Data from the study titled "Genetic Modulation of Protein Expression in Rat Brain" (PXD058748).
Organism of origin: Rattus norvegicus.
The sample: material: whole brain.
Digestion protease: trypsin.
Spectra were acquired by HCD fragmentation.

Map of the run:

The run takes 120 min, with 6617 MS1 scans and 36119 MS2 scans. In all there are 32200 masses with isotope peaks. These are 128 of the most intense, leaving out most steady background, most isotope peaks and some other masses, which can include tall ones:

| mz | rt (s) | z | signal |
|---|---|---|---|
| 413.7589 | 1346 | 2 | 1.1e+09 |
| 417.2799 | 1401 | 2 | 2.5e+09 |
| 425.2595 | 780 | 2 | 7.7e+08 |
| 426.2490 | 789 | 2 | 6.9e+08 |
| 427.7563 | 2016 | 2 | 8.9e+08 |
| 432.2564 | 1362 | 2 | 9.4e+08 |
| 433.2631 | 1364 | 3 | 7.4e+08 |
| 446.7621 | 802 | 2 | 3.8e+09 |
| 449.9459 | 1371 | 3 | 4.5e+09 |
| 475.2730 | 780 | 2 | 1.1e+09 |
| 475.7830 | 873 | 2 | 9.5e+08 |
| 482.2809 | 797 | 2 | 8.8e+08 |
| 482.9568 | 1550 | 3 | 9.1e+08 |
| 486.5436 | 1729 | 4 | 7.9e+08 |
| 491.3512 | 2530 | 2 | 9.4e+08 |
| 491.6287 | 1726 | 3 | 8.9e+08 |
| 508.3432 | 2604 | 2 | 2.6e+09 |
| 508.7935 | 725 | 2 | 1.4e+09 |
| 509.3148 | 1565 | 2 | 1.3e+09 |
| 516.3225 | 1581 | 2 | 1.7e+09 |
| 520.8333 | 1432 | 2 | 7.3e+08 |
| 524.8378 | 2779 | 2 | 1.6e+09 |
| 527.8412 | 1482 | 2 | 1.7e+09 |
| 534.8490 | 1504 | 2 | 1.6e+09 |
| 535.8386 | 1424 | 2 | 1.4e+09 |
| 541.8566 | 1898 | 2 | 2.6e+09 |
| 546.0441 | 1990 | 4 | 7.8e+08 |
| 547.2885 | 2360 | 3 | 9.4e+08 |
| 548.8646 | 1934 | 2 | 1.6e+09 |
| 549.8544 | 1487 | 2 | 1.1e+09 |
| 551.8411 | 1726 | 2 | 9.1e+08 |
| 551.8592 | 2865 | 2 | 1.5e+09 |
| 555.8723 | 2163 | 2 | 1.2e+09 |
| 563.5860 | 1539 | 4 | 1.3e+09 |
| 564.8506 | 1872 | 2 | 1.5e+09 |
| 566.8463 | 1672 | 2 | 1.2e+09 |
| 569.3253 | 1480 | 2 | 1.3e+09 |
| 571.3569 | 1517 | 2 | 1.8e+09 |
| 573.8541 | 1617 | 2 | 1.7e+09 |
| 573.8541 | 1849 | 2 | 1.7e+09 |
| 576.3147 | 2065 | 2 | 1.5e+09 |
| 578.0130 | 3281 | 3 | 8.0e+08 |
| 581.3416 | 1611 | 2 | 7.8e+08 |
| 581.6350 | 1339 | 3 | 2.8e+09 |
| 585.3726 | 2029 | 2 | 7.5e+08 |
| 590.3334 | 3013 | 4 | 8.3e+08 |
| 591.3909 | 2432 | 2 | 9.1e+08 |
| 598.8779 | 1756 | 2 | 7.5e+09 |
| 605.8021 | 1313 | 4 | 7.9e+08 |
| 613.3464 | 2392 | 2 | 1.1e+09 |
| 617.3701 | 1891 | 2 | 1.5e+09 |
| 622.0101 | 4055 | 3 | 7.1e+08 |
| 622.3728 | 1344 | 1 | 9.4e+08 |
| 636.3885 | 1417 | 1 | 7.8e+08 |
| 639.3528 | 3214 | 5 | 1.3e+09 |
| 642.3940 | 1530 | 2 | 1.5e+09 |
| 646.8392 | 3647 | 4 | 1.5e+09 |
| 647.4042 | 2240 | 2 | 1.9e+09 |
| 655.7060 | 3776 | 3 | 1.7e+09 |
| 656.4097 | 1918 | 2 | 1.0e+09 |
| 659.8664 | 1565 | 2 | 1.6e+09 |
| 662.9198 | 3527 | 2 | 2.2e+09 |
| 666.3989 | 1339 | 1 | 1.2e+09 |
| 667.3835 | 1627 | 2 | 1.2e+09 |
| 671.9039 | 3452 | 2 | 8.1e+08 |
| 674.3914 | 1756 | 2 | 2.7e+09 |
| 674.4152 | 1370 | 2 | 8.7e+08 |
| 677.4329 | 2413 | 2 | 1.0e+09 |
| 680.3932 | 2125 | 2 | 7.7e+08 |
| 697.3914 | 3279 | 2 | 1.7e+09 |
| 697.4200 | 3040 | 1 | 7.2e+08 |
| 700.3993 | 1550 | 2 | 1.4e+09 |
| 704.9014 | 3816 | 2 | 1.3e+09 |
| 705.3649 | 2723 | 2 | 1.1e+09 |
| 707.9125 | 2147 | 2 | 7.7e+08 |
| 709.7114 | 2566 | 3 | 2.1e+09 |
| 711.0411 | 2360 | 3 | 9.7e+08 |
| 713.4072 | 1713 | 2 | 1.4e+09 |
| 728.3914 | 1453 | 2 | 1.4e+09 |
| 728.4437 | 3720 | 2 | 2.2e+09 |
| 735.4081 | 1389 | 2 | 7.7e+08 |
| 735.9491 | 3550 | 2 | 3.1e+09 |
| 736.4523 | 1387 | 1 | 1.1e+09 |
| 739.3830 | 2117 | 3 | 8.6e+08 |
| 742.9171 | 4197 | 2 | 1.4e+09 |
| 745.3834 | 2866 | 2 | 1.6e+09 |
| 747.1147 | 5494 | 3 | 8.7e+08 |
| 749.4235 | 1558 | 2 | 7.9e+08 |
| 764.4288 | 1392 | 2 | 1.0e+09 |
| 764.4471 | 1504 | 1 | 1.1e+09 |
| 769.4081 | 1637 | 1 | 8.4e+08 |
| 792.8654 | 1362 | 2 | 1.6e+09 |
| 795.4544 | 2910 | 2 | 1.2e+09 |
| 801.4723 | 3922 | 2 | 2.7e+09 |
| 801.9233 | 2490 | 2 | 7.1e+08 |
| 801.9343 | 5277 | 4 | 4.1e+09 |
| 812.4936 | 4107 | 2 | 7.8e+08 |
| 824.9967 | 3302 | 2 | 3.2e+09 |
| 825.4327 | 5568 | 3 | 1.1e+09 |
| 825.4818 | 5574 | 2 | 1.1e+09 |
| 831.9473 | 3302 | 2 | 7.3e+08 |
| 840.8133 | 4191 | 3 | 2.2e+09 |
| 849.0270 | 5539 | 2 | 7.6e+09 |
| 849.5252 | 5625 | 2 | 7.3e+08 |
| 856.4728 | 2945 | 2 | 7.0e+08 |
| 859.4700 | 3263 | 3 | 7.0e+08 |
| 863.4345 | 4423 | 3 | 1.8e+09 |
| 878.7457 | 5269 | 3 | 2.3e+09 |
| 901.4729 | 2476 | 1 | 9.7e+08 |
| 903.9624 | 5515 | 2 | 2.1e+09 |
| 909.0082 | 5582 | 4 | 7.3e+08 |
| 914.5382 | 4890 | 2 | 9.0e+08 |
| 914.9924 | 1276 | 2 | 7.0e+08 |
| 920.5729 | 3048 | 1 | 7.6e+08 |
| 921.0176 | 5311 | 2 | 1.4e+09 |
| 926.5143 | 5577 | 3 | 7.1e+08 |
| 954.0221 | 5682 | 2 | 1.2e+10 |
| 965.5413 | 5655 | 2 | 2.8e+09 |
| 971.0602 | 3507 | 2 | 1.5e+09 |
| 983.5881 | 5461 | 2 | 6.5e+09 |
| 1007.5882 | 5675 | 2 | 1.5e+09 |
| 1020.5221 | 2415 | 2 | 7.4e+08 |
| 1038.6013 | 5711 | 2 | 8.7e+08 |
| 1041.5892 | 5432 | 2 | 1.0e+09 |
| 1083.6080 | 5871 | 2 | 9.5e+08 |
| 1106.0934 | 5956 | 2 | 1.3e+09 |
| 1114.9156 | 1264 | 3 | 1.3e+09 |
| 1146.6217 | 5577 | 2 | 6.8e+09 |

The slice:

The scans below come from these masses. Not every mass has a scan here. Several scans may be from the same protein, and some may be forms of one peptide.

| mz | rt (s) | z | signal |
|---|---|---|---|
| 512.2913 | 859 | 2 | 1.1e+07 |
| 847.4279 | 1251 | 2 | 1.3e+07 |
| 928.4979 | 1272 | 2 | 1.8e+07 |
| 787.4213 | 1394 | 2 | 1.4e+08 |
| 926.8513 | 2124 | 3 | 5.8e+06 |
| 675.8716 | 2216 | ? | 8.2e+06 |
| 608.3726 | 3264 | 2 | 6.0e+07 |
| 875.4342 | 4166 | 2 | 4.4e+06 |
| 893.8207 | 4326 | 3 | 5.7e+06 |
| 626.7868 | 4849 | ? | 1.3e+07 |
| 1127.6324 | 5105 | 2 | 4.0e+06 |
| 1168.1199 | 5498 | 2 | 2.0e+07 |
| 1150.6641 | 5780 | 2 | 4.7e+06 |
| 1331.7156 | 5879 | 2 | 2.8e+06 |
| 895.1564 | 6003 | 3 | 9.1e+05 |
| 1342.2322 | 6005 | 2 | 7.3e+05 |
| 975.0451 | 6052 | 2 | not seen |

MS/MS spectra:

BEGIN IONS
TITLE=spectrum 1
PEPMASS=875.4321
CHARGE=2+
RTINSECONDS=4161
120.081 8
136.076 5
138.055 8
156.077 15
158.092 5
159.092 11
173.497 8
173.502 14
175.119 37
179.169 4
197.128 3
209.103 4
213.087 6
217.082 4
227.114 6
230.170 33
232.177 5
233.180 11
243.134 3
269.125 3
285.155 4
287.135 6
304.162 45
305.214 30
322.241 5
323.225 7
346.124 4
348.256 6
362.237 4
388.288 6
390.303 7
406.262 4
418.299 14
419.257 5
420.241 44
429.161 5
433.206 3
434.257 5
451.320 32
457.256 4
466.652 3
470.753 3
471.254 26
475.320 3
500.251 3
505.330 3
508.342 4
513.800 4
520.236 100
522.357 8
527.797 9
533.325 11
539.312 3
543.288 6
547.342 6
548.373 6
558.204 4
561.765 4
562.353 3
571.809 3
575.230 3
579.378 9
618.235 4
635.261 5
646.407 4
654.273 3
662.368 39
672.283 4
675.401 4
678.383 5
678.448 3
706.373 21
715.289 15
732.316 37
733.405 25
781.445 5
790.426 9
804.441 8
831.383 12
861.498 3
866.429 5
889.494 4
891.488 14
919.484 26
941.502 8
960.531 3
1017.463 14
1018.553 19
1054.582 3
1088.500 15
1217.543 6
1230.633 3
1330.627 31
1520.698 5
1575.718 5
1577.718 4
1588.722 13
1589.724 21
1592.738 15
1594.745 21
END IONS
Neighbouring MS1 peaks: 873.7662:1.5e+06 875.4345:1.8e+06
Putative IDs:
1) (tmtpro)-DLEAWVPDSEER (prob. 0.99)
Annotation: y1-NH3 at 158.092; Imm-W at 159.092; y1 at 175.119; internal VP at 197.128; internal PD at 213.087; internal SE at 217.082; internal LE at 243.134; y2-NH3 at 287.135; y2 at 304.162; whole tag at 305.214; internal SEE at 346.124; b1 at 420.241; internal PDSE at 429.161; y3 at 433.206; internal LEAW at 500.251; a2 at 505.330; y4 at 520.236; b2 at 533.325; internal PDSEE at 558.204; y5-NH3 at 618.235; y5 at 635.261; b3 at 662.368; y6-NH3 at 715.289; y6 at 732.316; b4 at 733.405; y7 at 831.383; precursor-H2O++ at 866.429; a5 at 891.488; b5 at 919.484; y8 at 1017.463; b6 at 1018.553; y9 at 1088.500; y10 at 1217.543; b8 at 1230.633; y11 at 1330.627

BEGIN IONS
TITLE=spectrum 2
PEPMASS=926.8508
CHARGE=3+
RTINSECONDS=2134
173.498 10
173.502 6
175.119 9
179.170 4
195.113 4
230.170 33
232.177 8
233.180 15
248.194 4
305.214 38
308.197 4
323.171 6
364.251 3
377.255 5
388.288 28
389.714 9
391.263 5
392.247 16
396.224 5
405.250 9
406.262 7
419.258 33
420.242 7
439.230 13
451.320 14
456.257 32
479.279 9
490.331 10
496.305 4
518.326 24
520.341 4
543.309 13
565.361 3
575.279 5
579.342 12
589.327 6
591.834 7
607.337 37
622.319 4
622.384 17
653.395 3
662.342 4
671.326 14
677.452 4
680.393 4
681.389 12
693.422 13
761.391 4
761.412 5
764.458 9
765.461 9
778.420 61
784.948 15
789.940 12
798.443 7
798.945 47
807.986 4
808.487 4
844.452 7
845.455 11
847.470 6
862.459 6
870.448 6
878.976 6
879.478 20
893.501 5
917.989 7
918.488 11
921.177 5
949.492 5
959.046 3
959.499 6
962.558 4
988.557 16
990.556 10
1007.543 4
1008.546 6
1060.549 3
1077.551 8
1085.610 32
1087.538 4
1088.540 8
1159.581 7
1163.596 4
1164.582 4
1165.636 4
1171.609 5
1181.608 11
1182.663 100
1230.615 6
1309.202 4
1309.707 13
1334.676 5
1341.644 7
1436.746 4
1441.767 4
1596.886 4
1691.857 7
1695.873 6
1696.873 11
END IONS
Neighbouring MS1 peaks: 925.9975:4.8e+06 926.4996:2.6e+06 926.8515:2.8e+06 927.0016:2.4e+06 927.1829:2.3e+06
Putative IDs:
1) (tmtpro)-SSQPGTSQSK(tmtpro)PPPLPPQPPSR (prob. 0.99)
Annotation: y1 at 175.119; internal PP at 195.113; whole tag at 305.214; internal PPL at 308.197; internal PPQ at 323.171; a1 at 364.251; y7++ at 389.714; b1 at 392.247; internal PPPL at 405.250; y4-NH3 at 439.230; y4 at 456.257; b2 at 479.279; internal SK(tmtpro) at 520.341; y10++ at 543.309; a3 at 579.342; b3-H2O at 589.327; y11++ at 591.834; b3 at 607.337; y7-NH3 at 761.391; b5 at 761.412; y7 at 778.420; b10-H2O++ at 789.940; b10++ at 798.945; y12++ at 807.986; y12++ M+1 at 808.487; b6-H2O at 844.452; b11++ at 847.470; b6 at 862.459; precursor-NH3+++ at 921.177; b7 at 949.492; y15++ at 959.046; y9 at 988.557; b8 at 1077.551; y10 at 1085.610; b9 at 1164.582; y11-NH3 at 1165.636; y11 at 1182.663; b10 at 1596.886

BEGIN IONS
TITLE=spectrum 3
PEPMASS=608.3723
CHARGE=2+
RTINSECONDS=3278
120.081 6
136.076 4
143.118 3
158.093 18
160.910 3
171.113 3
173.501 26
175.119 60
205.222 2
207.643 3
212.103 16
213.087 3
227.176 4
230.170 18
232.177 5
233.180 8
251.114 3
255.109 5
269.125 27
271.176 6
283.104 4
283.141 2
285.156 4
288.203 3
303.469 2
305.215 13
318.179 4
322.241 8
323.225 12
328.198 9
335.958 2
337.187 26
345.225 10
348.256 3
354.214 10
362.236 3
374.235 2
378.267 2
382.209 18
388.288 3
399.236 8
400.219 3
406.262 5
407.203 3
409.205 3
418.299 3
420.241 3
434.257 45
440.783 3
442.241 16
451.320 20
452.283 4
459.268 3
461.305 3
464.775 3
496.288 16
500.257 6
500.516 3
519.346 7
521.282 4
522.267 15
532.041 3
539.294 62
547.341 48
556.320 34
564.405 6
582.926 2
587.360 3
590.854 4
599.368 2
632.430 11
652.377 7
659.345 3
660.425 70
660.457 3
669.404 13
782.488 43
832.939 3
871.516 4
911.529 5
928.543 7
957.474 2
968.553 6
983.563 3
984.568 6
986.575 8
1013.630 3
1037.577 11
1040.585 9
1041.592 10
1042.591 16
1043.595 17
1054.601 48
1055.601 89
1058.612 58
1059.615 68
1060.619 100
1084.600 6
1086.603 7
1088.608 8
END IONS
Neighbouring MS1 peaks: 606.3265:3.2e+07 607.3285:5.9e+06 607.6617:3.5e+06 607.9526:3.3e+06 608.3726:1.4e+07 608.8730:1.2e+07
Putative IDs:
1) (tmtpro)-ELLPNGLR (prob. 0.99)
Annotation: y1-NH3 at 158.093; y1 at 175.119; internal PNG at 269.125; y2-NH3 at 271.176; internal NGL at 285.156; y2 at 288.203; whole tag at 305.215; y3-NH3 at 328.198; y3 at 345.225; internal LPNG at 382.209; a1 at 406.262; b1 at 434.257; y4-NH3 at 442.241; y4 at 459.268; a2 at 519.346; y5-NH3 at 539.294; b2 at 547.341; y5 at 556.320; precursor-H2O++ at 599.368; a3 at 632.430; y6-NH3 at 652.377; b3 at 660.425; y6 at 669.404; y7 at 782.488; b5 at 871.516; b6 at 928.543

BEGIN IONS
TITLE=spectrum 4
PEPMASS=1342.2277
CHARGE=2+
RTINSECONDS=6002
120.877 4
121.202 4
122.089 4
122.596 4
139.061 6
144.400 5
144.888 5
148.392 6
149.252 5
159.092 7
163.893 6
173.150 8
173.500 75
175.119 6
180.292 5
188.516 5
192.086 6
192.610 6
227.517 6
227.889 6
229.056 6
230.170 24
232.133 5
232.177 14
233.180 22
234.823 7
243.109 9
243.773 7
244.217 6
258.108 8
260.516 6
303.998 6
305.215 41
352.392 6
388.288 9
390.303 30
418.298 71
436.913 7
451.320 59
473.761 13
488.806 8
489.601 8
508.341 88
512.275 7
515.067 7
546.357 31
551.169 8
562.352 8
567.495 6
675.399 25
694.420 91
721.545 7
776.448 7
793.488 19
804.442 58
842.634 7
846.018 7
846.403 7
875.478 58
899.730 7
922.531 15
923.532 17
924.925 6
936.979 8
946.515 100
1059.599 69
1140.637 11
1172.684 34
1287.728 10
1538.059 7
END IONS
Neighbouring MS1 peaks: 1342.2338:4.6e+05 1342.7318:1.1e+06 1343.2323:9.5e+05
Putative IDs:
1) (tmtpro)-LQEEAALINQEFAEVWGK(tmtpro) (prob. 0.99)
Annotation: Imm-W at 159.092; internal NQ at 243.109; internal QE at 258.108; whole tag at 305.215; a1 at 390.303; b1 at 418.298; y1 at 451.320; y2 at 508.341; b2 at 546.357; b3 at 675.399; y3 at 694.420; a4 at 776.448; y4 at 793.488; b4 at 804.442; b5 at 875.478; y5 at 922.531; y5 M+1 at 923.532; b6 at 946.515; b7 at 1059.599; y7 at 1140.637; b8 at 1172.684

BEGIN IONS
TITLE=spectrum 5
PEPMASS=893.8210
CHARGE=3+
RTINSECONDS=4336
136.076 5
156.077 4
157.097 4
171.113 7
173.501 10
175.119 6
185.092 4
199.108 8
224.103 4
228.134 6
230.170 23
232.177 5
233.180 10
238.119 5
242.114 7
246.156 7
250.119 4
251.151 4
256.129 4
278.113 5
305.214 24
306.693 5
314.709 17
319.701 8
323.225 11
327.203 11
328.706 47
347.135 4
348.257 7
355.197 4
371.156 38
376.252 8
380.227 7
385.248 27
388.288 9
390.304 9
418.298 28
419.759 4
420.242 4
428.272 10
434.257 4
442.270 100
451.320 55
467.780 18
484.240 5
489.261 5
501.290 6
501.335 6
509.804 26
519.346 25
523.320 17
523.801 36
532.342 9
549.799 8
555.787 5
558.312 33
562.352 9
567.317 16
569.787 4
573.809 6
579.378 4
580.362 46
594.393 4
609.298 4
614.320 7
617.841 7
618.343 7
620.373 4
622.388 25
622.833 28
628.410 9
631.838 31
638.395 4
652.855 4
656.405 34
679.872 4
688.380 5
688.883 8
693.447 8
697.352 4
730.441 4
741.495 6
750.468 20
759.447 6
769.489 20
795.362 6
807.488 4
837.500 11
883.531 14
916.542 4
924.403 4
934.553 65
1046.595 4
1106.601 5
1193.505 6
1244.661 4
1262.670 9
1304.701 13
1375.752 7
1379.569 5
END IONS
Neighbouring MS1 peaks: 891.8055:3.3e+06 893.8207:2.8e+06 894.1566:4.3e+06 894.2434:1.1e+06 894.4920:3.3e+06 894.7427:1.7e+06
Putative IDs:
1) (tmtpro)-ITHLNYSELPTGDPSGIEK(tmtpro) (prob. 0.99)
Annotation: Imm-Y at 136.076; internal PS-CO at 157.097; internal GI at 171.113; internal PS at 185.092; internal PT at 199.108; internal PSG-H2O at 224.103; internal LN at 228.134; internal PTG-H2O at 238.119; internal PSG at 242.114; internal NY-CO at 250.119; internal HL at 251.151; internal PTG at 256.129; internal NY at 278.113; whole tag at 305.214; b3-H2O++ at 319.701; b3++ at 328.706; internal PSGI at 355.197; internal PTGD at 371.156; b4++ at 385.248; a1 at 390.304; b1 at 418.298; b5++ at 442.270; y1 at 451.320; y6++ at 467.780; internal PSGIE at 484.240; b2-H2O at 501.335; b2 at 519.346; b6++ at 523.801; b7-H2O++ at 558.312; y2-H2O at 562.352; b7++ at 567.317; y2 at 580.362; b8-H2O++ at 622.833; a3 at 628.410; b8++ at 631.838; b3-H2O at 638.395; y10++ at 652.855; b3 at 656.405; b9-NH3++ at 679.872; b9++ at 688.380; b9++ M+1 at 688.883; y3 at 693.447; a4 at 741.495; y4 at 750.468; b4 at 769.489; y5 at 837.500; b5 at 883.531; y6-H2O at 916.542; y6 at 934.553; b6 at 1046.595; y8 at 1106.601; b8-H2O at 1244.661; b8 at 1262.670; y10 at 1304.701; b9 at 1375.752

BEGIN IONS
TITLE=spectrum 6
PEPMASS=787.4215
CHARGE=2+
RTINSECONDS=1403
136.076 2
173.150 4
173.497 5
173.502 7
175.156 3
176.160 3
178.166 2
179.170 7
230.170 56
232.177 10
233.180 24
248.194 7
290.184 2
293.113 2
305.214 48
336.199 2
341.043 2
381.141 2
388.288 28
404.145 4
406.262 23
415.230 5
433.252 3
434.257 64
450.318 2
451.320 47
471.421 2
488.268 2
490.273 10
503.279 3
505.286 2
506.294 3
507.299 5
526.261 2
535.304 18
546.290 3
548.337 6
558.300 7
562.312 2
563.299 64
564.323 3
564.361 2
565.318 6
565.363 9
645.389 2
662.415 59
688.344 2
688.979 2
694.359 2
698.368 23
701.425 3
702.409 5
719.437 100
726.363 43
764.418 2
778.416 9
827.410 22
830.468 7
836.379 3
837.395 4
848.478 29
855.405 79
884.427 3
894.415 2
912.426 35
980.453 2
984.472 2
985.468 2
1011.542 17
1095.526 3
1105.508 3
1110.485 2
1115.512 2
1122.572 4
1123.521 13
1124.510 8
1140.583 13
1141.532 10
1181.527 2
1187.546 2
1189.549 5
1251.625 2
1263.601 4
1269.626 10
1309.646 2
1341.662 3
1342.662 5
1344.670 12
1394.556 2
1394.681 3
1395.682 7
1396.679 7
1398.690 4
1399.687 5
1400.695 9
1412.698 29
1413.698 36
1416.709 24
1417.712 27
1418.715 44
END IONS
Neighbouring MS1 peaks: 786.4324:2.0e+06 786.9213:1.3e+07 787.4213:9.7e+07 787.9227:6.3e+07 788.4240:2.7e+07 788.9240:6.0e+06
Putative IDs:
1) (tmtpro)-EEYEGPNK(tmtpro) (prob. 0.99)
Annotation: Imm-Y at 136.076; internal EY at 293.113; whole tag at 305.214; a1 at 406.262; b1 at 434.257; y1 at 451.320; a2 at 535.304; y2-NH3 at 548.337; b2 at 563.299; y2 at 565.363; y3-NH3 at 645.389; y3 at 662.415; a3 at 698.368; y4-H2O at 701.425; y4-NH3 at 702.409; y4 at 719.437; b3 at 726.363; precursor-H2O++ at 778.416; a4 at 827.410; y5-H2O at 830.468; b4-H2O at 837.395; y5 at 848.478; b4 at 855.405; a5 at 884.427; b5-H2O at 894.415; b5 at 912.426; y6 at 1011.542; a7 at 1095.526; b7-H2O at 1105.508; y7-H2O at 1122.572; b7 at 1123.521; y7 at 1140.583

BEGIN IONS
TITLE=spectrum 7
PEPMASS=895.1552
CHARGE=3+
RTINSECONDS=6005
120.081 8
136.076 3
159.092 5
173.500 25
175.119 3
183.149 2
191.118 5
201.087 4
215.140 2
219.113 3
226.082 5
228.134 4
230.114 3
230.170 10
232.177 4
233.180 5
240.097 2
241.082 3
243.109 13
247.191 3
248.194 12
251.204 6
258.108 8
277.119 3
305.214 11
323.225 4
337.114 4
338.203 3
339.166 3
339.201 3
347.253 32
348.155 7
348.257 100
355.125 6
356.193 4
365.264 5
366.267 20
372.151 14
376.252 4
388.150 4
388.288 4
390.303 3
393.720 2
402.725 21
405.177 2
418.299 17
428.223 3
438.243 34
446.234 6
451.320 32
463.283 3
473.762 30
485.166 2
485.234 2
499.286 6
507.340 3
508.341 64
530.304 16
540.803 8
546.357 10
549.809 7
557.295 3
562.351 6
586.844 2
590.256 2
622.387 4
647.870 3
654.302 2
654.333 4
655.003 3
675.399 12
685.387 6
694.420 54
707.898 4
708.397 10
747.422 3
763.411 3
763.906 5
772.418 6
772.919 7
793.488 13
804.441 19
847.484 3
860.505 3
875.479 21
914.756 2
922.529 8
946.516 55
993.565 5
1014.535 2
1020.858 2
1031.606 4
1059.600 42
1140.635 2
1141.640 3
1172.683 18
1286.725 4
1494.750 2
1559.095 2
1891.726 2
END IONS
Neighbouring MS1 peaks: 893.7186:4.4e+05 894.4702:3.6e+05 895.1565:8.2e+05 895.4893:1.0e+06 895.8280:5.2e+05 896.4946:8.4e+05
The same neutral mass as scan 4, in a different charge state and at about the same time. Shared peaks include that scan's b7, b8, y1, y2, y3, y4, y5 and y7.
Putative IDs:
1) (tmtpro)-LQEEAALINQEFAEVWGK(tmtpro) (prob. 0.99)
Annotation: Imm-F at 120.081; Imm-W at 159.092; whole tag at 305.214; y3-NH3++ at 339.201; internal EFA at 348.155; internal INQ at 356.193; internal NQE at 372.151; a1 at 390.303; internal QEF at 405.177; b1 at 418.299; y1 at 451.320; internal INQE at 485.234; y2 at 508.341; b2 at 546.357; b3 at 675.399; y3 at 694.420; y4 at 793.488; b4 at 804.441; a5 at 847.484; b5 at 875.479; y5 at 922.529; b6 at 946.516; y6 at 993.565; a7 at 1031.606; b7 at 1059.600; y7 at 1140.635; y7 M+1 at 1141.640; b8 at 1172.683; b9 at 1286.725; y10-NH3 at 1494.750

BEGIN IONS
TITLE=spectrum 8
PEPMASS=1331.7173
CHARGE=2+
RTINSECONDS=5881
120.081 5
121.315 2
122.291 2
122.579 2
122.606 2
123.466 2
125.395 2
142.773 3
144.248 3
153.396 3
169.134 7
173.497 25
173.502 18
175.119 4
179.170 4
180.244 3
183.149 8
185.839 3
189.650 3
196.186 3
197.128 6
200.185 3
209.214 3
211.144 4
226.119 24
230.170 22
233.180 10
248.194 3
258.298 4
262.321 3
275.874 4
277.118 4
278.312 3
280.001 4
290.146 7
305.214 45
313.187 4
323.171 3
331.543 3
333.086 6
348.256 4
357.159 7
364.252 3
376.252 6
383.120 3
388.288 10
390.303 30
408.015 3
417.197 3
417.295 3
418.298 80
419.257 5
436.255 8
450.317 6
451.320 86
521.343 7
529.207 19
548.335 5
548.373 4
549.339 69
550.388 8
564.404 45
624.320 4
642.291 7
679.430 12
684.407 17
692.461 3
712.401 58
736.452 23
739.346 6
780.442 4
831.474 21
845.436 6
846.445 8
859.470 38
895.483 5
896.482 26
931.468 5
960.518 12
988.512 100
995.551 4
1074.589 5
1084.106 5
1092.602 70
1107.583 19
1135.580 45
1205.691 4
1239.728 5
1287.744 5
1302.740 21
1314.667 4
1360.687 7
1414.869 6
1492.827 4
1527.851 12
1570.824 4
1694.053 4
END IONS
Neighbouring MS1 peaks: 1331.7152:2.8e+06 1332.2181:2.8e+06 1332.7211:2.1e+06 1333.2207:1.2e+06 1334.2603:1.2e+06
Putative IDs:
1) (tmtpro)-LMYFEFPQPLPVC(cam)GDIK(tmtpro) (prob. 0.99)
Annotation: Imm-F at 120.081; internal PV-CO at 169.134; internal PL-CO at 183.149; internal PV at 197.128; internal PL at 211.144; internal PQ at 226.119; internal FE at 277.118; whole tag at 305.214; internal PQP at 323.171; internal C(cam)GD at 333.086; internal PVC(cam) at 357.159; a1 at 390.303; b1 at 418.298; internal PQPL at 436.255; y1 at 451.320; a2 at 521.343; internal PVC(cam)GD at 529.207; b2 at 549.339; y2 at 564.404; internal PLPVC(cam)G at 624.320; internal PVC(cam)GDI at 642.291; y3 at 679.430; a3 at 684.407; b3 at 712.401; y4 at 736.452; a4 at 831.474; b4 at 859.470; y5 at 896.482; a5 at 960.518; b5 at 988.512; y6 at 995.551; y7-H2O at 1074.589; y7 at 1092.602; a6 at 1107.583; b6 at 1135.580; y8 at 1205.691; y9 at 1302.740; b8 at 1360.687; y11 at 1527.851; b10 at 1570.824

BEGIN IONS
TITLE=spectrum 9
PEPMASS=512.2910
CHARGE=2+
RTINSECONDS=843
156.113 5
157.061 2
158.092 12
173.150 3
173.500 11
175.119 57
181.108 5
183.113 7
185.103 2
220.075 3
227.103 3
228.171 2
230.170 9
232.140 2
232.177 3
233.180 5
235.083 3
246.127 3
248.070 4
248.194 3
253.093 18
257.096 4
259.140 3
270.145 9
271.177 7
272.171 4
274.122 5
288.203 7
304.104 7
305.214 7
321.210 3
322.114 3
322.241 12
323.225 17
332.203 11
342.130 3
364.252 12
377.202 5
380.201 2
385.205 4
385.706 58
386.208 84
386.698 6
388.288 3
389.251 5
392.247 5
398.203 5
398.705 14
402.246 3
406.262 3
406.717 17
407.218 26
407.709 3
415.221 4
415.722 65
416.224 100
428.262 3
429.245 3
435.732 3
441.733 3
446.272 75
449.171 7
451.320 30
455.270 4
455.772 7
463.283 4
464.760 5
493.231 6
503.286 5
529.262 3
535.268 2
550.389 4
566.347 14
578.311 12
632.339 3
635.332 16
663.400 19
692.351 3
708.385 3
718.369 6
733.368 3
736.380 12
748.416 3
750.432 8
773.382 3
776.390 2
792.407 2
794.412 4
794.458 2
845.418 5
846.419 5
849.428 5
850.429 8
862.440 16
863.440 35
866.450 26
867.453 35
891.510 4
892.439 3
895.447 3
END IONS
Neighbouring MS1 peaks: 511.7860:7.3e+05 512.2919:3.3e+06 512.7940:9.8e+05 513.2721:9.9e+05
Putative IDs:
1) (tmtpro)-SEGGTIR (prob. 0.50)
2) (tmtpro)-SEGGTLR (prob. 0.50)
The I/L forms fit the peaks equally well.
Annotation (top candidate): y1-NH3 at 158.092; y1 at 175.119; y2-NH3 at 271.177; y2 at 288.203; whole tag at 305.214; a1 at 364.252; y3 at 389.251; b1 at 392.247; y4-H2O at 428.262; y4-NH3 at 429.245; y4 at 446.272; b3 at 578.311; y6 at 632.339; b4 at 635.332; a5 at 708.385; b5-H2O at 718.369; b5 at 736.380

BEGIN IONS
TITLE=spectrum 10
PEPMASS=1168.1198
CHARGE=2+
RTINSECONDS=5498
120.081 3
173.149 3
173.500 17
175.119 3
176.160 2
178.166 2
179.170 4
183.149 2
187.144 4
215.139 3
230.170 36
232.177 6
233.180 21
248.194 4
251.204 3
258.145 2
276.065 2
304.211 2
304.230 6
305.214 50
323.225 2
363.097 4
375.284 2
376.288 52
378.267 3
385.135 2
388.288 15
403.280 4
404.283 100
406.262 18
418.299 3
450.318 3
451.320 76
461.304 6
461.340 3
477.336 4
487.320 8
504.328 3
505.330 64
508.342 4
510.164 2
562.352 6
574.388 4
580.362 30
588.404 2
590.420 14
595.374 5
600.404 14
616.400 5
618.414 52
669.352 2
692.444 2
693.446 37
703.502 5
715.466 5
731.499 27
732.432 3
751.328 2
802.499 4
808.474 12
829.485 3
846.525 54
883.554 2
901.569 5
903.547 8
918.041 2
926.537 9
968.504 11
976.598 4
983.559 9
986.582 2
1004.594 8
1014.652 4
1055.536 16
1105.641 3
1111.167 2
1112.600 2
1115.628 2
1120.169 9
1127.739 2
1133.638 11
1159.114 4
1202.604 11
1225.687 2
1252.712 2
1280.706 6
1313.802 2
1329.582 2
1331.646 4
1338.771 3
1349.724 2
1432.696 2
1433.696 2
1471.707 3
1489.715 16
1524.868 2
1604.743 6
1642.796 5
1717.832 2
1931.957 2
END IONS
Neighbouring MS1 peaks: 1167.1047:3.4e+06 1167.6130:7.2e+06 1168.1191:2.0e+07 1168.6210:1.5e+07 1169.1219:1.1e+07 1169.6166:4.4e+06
Putative IDs:
1) (tmtpro)-VTLLDGTEFSC(cam)DLEK(tmtpro) (prob. 0.99)
Annotation: Imm-F at 120.081; internal TL-CO at 187.144; internal TL at 215.139; internal C(cam)D at 276.065; whole tag at 305.214; internal SC(cam)D at 363.097; a1 at 376.288; b1 at 404.283; y1 at 451.320; a2 at 477.336; b2-H2O at 487.320; b2 at 505.330; internal FSC(cam)D at 510.164; y2-H2O at 562.352; y2 at 580.362; a3 at 590.420; b3-H2O at 600.404; b3 at 618.414; y3 at 693.446; a4 at 703.502; b4 at 731.499; y4 at 808.474; b5 at 846.525; b6 at 903.547; y5 at 968.504; a7 at 976.598; b7-H2O at 986.582; b7 at 1004.594; y6 at 1055.536; a8 at 1105.641; b8-H2O at 1115.628; b8 at 1133.638; precursor-H2O++ at 1159.114; y7 at 1202.604; a9 at 1252.712; b9 at 1280.706; y8 at 1331.646; b10-H2O at 1349.724; y9 at 1432.696; y9 M+1 at 1433.696; y10-H2O at 1471.707; y10 at 1489.715; y11 at 1604.743; b12 at 1642.796; y12 at 1717.832; y14 at 1931.957

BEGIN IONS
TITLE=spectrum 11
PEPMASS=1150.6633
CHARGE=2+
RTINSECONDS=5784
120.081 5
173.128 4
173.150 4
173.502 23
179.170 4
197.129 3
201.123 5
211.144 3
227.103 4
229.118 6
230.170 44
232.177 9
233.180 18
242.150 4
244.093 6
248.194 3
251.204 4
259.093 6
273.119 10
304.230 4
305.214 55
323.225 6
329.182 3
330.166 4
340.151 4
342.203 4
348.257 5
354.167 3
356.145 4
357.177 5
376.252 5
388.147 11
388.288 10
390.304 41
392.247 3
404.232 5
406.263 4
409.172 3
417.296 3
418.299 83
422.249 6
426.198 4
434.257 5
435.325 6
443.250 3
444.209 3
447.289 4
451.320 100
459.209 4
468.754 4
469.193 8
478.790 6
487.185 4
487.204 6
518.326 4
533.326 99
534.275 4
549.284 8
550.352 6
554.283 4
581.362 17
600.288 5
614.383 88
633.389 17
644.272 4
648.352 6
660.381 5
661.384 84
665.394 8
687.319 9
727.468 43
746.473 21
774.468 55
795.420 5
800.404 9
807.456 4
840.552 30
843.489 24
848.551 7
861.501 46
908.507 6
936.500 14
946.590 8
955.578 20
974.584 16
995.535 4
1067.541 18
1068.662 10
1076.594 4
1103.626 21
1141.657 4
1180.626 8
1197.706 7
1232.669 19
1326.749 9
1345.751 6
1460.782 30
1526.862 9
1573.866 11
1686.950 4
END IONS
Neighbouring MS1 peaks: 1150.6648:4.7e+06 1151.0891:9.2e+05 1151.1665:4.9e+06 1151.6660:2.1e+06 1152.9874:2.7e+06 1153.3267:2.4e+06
Putative IDs:
1) (tmtpro)-IDQISIEELDIIYK(tmtpro) (prob. 0.99)
Annotation: internal IS-CO at 173.128; internal IS at 201.123; internal LD at 229.118; internal QI at 242.150; internal DQ at 244.093; internal EE at 259.093; whole tag at 305.214; internal QIS at 329.182; internal SIE at 330.166; internal LDI at 342.203; internal DQI at 357.177; a1 at 390.304; b1 at 418.299; internal ISIE at 443.250; internal DQIS at 444.209; y1 at 451.320; internal SIEE at 459.209; internal EELD at 487.204; b2 at 533.326; y2 at 614.383; a3 at 633.389; b3 at 661.384; y3 at 727.468; a4 at 746.473; b4 at 774.468; y4 at 840.552; b5-H2O at 843.489; b5 at 861.501; a6 at 946.590; y5 at 955.578; b6 at 974.584; y6 at 1068.662; b7 at 1103.626; precursor-H2O++ at 1141.657; y7 at 1197.706; b8 at 1232.669; y8 at 1326.749; b9 at 1345.751; b10 at 1460.782; y10 at 1526.862; b11 at 1573.866; b12 at 1686.950

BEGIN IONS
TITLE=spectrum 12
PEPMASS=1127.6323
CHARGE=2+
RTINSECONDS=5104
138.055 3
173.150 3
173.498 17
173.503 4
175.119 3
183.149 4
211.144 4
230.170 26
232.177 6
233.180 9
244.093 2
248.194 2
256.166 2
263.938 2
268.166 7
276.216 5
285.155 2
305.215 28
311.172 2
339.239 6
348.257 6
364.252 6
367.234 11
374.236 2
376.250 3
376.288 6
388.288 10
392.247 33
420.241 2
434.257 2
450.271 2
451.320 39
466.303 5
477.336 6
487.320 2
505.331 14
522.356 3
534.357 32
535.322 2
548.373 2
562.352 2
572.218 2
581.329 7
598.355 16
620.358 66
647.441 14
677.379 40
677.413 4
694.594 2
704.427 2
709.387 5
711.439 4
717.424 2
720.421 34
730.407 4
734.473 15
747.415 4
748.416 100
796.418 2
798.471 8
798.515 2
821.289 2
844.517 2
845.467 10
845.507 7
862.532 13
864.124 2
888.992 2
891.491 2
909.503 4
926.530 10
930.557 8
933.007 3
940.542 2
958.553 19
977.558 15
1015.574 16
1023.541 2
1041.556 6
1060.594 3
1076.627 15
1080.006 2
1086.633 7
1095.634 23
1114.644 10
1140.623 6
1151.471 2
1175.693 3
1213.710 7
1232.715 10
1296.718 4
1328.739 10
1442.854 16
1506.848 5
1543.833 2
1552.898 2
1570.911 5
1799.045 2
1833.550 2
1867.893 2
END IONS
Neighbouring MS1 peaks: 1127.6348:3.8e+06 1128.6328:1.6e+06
Putative IDs:
1) (tmtpro)-SLDGAPIGVVDQSLM(ox)K(tmtpro) (prob. 0.99)
Annotation: internal PI-CO at 183.149; internal PI at 211.144; internal DQ at 244.093; internal GVV at 256.166; internal PIG at 268.166; whole tag at 305.215; a1 at 364.252; internal PIGV at 367.234; b1 at 392.247; y1 at 451.320; internal PIGVV at 466.303; a2 at 477.336; b2-H2O at 487.320; b2 at 505.331; y2-CH4SO at 534.357; y2-NH3 at 581.329; y2 at 598.355; b3 at 620.358; y3-CH4SO at 647.441; b4 at 677.379; y3 at 711.439; a5 at 720.421; b5-H2O at 730.407; y4-CH4SO at 734.473; b5 at 748.416; y4 at 798.471; b6 at 845.467; y5-CH4SO at 862.532; y5-NH3 at 909.503; y5 at 926.530; a7 at 930.557; b7-H2O at 940.542; b7 at 958.553; y6-CH4SO at 977.558; b8 at 1015.574; y6-H2O at 1023.541; y6 at 1041.556; y7-CH4SO at 1076.627; precursor-CH4SO++ at 1095.634; b9 at 1114.644; y7 at 1140.623; y8-CH4SO at 1175.693; b10 at 1213.710; y9-CH4SO at 1232.715; y9 at 1296.718; b11 at 1328.739; y11-CH4SO at 1442.854; y11 at 1506.848; b13 at 1543.833; y13-CH4SO at 1570.911

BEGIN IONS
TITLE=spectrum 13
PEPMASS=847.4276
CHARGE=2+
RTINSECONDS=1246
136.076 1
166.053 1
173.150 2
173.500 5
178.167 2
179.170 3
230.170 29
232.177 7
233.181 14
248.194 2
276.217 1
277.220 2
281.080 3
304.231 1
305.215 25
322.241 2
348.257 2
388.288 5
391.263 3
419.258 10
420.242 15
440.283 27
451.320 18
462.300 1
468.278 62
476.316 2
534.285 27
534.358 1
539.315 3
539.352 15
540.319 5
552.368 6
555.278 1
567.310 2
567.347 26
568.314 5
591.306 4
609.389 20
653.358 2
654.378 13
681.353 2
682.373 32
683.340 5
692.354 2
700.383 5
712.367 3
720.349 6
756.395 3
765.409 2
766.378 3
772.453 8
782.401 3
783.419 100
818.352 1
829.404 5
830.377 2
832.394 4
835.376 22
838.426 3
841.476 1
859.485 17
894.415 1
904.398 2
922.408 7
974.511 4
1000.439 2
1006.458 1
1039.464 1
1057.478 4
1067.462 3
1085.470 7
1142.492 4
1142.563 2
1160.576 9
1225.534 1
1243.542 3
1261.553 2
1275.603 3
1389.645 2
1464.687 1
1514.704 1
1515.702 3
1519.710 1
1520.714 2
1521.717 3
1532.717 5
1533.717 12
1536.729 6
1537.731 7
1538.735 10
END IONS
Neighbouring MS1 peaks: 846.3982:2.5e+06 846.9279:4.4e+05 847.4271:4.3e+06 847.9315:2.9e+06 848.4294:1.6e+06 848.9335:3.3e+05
Putative IDs:
1) (tmtpro)-NDGEDSYGTK(tmtpro) (prob. 0.99)
Annotation: Imm-Y at 136.076; whole tag at 305.215; a1 at 391.263; b1 at 419.258; y1 at 451.320; b2 at 534.285; y2-H2O at 534.358; y2 at 552.368; b3 at 591.306; y3 at 609.389; a4 at 692.354; b4 at 720.349; y4 at 772.453; b5-NH3 at 818.352; b5 at 835.376; precursor-H2O++ at 838.426; y5-H2O at 841.476; y5 at 859.485; a6 at 894.415; b6-H2O at 904.398; b6 at 922.408; y6 at 974.511; a7 at 1057.478; b7-H2O at 1067.462; b7 at 1085.470; b8 at 1142.492; y8-H2O at 1142.563; y8 at 1160.576; b9-H2O at 1225.534; b9 at 1243.542; y9 at 1275.603

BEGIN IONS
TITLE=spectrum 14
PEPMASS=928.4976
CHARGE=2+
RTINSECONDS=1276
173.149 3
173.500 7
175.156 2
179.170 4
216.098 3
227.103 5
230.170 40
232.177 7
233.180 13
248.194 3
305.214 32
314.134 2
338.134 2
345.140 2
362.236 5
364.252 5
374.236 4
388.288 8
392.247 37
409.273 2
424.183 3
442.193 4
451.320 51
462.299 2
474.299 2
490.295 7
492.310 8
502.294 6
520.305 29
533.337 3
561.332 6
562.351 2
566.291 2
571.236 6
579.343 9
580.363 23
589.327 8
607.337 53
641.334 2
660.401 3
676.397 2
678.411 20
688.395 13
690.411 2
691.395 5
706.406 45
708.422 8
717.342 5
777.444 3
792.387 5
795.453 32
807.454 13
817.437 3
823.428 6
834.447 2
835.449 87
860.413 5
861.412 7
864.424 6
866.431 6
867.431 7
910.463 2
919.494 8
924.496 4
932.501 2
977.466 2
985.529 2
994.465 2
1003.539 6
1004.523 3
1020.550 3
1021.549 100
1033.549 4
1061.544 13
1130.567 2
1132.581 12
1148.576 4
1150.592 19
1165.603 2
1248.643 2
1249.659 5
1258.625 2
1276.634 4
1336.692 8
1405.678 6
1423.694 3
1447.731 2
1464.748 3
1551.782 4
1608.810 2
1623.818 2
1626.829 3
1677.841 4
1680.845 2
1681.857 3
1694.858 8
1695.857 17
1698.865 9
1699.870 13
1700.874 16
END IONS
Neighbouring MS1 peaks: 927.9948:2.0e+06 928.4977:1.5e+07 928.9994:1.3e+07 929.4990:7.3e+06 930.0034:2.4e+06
Putative IDs:
1) (tmtpro)-SQSVEPESQEK(tmtpro) (prob. 0.99)
Annotation: internal QS at 216.098; internal EP at 227.103; whole tag at 305.214; internal PES at 314.134; internal ESQ at 345.140; a1 at 364.252; b1 at 392.247; internal PESQ at 442.193; y1 at 451.320; a2 at 492.310; b2-H2O at 502.294; b2 at 520.305; y2-H2O at 562.351; internal PESQE at 571.236; a3 at 579.343; y2 at 580.363; b3-H2O at 589.327; b3 at 607.337; a4 at 678.411; b4-H2O at 688.395; y3-H2O at 690.411; y3-NH3 at 691.395; b4 at 706.406; y3 at 708.422; y4-H2O at 777.444; y4 at 795.453; a5 at 807.454; b5-H2O at 817.437; b5 at 835.449; precursor-H2O++ at 919.494; y5 at 924.496; b6 at 932.501; y6-H2O at 1003.539; y6-NH3 at 1004.523; y6 at 1021.549; a7 at 1033.549; b7 at 1061.544; b8-H2O at 1130.567; y7-H2O at 1132.581; b8 at 1148.576; y7 at 1150.592; a9 at 1248.643; y8 at 1249.659; b9-H2O at 1258.625; b9 at 1276.634; y9 at 1336.692; b10 at 1405.678; y10-NH3 at 1447.731; y10 at 1464.748

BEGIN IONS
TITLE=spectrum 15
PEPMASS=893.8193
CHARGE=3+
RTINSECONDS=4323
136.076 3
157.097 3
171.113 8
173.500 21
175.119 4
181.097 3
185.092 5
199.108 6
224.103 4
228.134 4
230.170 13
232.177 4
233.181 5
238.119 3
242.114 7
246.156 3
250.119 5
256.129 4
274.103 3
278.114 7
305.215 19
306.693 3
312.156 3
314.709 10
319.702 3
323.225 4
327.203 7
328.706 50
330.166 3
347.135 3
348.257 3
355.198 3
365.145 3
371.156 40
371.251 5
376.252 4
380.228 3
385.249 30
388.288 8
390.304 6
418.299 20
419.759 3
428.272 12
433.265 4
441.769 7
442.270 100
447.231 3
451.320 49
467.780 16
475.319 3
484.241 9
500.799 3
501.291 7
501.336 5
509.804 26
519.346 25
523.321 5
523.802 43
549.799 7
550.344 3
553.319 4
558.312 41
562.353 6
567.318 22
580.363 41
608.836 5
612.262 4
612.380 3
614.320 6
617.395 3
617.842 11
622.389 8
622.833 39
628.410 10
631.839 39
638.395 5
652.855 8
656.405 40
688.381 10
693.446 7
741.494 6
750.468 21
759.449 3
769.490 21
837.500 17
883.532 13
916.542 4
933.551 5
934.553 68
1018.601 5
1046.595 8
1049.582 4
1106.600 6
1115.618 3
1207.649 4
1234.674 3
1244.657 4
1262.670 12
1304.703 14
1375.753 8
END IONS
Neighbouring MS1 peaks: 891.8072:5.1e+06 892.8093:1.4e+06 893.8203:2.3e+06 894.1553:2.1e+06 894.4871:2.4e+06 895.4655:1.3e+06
Same precursor as scan 5 and at about the same time. Shared peaks include that scan's y3, y4, y5, y6, y6++, y8, y10 and y10++.
Putative IDs:
1) (tmtpro)-ITHLNYSELPTGDPSGIEK(tmtpro) (prob. 0.99)
Annotation: Imm-Y at 136.076; internal PS-CO at 157.097; internal GI at 171.113; internal PT-H2O at 181.097; internal PS at 185.092; internal PT at 199.108; internal PSG-H2O at 224.103; internal LN at 228.134; internal PTG-H2O at 238.119; internal PSG at 242.114; internal NY-CO at 250.119; internal PTG at 256.129; internal TGD at 274.103; internal NY at 278.114; whole tag at 305.215; internal SEL-H2O at 312.156; b3-H2O++ at 319.702; b3++ at 328.706; internal SEL at 330.166; internal NYS-H2O at 347.135; internal PSGI at 355.198; internal NYS at 365.145; internal PTGD at 371.156; b4++ at 385.249; a1 at 390.304; b1 at 418.299; b5-H2O++ at 433.265; b5++ at 442.270; y1 at 451.320; y6++ at 467.780; internal PSGIE at 484.241; b2-H2O at 501.336; b2 at 519.346; b6++ at 523.802; b7-H2O++ at 558.312; y2-H2O at 562.353; b7++ at 567.318; y2 at 580.363; b8-H2O++ at 622.833; a3 at 628.410; b8++ at 631.839; b3-H2O at 638.395; y10++ at 652.855; b3 at 656.405; b9++ at 688.381; y3 at 693.446; a4 at 741.494; y4 at 750.468; b4 at 769.490; y5 at 837.500; b5 at 883.532; y6-H2O at 916.542; y6 at 934.553; a6 at 1018.601; b6 at 1046.595; y7 at 1049.582; y8 at 1106.600; b7-H2O at 1115.618; y9 at 1207.649; a8 at 1234.674; b8-H2O at 1244.657; b8 at 1262.670; y10 at 1304.703; b9 at 1375.753

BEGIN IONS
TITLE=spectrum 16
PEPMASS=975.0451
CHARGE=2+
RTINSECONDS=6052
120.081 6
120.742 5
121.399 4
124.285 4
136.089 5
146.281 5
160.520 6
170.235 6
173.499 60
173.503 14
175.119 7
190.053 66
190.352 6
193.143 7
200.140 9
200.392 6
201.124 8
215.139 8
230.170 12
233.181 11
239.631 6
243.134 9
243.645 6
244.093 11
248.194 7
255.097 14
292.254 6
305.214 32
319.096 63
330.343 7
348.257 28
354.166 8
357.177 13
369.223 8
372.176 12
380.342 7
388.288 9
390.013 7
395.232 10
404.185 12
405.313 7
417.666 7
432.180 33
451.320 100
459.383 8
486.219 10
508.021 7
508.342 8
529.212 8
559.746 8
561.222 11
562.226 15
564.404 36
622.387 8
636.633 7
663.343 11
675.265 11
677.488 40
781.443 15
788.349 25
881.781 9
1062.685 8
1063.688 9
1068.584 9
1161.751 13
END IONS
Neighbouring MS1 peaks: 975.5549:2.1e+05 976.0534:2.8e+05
Putative IDs:
1) (ac)-M(ox)ELENIVANTVLLK(tmtpro) (prob. 0.90)
Annotation: b1 at 190.053; internal TV at 201.124; internal EL-CO at 215.139; internal EL at 243.134; internal EN at 244.093; b2-CH4SO at 255.097; whole tag at 305.214; b2 at 319.096; internal ELE-H2O at 354.166; internal LEN at 357.177; internal ELE at 372.176; a3 at 404.185; b3 at 432.180; y1 at 451.320; internal ELEN at 486.219; b4 at 561.222; y2 at 564.404; b5 at 675.265; y3 at 677.488; b6 at 788.349; y7 at 1062.685; y7 M+1 at 1063.688; y8 at 1161.751

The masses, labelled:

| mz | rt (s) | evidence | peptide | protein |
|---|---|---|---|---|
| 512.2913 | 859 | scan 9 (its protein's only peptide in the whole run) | (tmtpro)-SEGGTIR (I or L uncertain) | Larp1b (rests on one peptide) |
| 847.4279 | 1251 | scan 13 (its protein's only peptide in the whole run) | (tmtpro)-NDGEDSYGTK(tmtpro) | Itgam (rests on one peptide) |
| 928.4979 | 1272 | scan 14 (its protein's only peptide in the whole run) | (tmtpro)-SQSVEPESQEK(tmtpro) | Prpf38b (rests on one peptide) |
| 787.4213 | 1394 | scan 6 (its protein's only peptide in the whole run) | (tmtpro)-EEYEGPNK(tmtpro) | Sfpq (rests on one peptide) |
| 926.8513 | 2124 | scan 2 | (tmtpro)-SSQPGTSQSK(tmtpro)PPPLPPQPPSR | Asap2 |
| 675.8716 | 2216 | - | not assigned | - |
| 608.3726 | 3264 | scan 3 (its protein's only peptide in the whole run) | (tmtpro)-ELLPNGLR | Ipo9 (rests on one peptide) |
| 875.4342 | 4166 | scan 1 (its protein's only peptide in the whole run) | (tmtpro)-DLEAWVPDSEER | Ccdc97 (rests on one peptide) |
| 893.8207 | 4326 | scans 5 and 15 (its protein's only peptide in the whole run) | (tmtpro)-ITHLNYSELPTGDPSGIEK(tmtpro) | Lratd1 (rests on one peptide) |
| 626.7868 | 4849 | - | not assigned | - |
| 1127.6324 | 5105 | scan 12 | (tmtpro)-SLDGAPIGVVDQSLM(ox)K(tmtpro) | Epb41l2 |
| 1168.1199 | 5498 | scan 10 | (tmtpro)-VTLLDGTEFSC(cam)DLEK(tmtpro) | Epb41l2 |
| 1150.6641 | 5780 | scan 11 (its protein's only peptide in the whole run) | (tmtpro)-IDQISIEELDIIYK(tmtpro) | Drg1 (rests on one peptide) |
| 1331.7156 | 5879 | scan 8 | (tmtpro)-LMYFEFPQPLPVC(cam)GDIK(tmtpro) | Pten |
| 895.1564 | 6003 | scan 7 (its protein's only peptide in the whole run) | (tmtpro)-LQEEAALINQEFAEVWGK(tmtpro) | Ace (rests on one peptide) |
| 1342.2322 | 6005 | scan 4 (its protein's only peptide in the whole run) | (tmtpro)-LQEEAALINQEFAEVWGK(tmtpro) | Ace (rests on one peptide) |
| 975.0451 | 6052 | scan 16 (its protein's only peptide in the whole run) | (ac)-M(ox)ELENIVANTVLLK(tmtpro) | Grk5 (or a close relative) (rests on one peptide) |

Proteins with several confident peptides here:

- Scans 10 and 12: 2 peptides of Erythrocyte membrane protein band 4.1-like 2 (Epb41l2, A0A0G2K162). These scans cover residues 217-231 and 545-560 of its 1048 residues.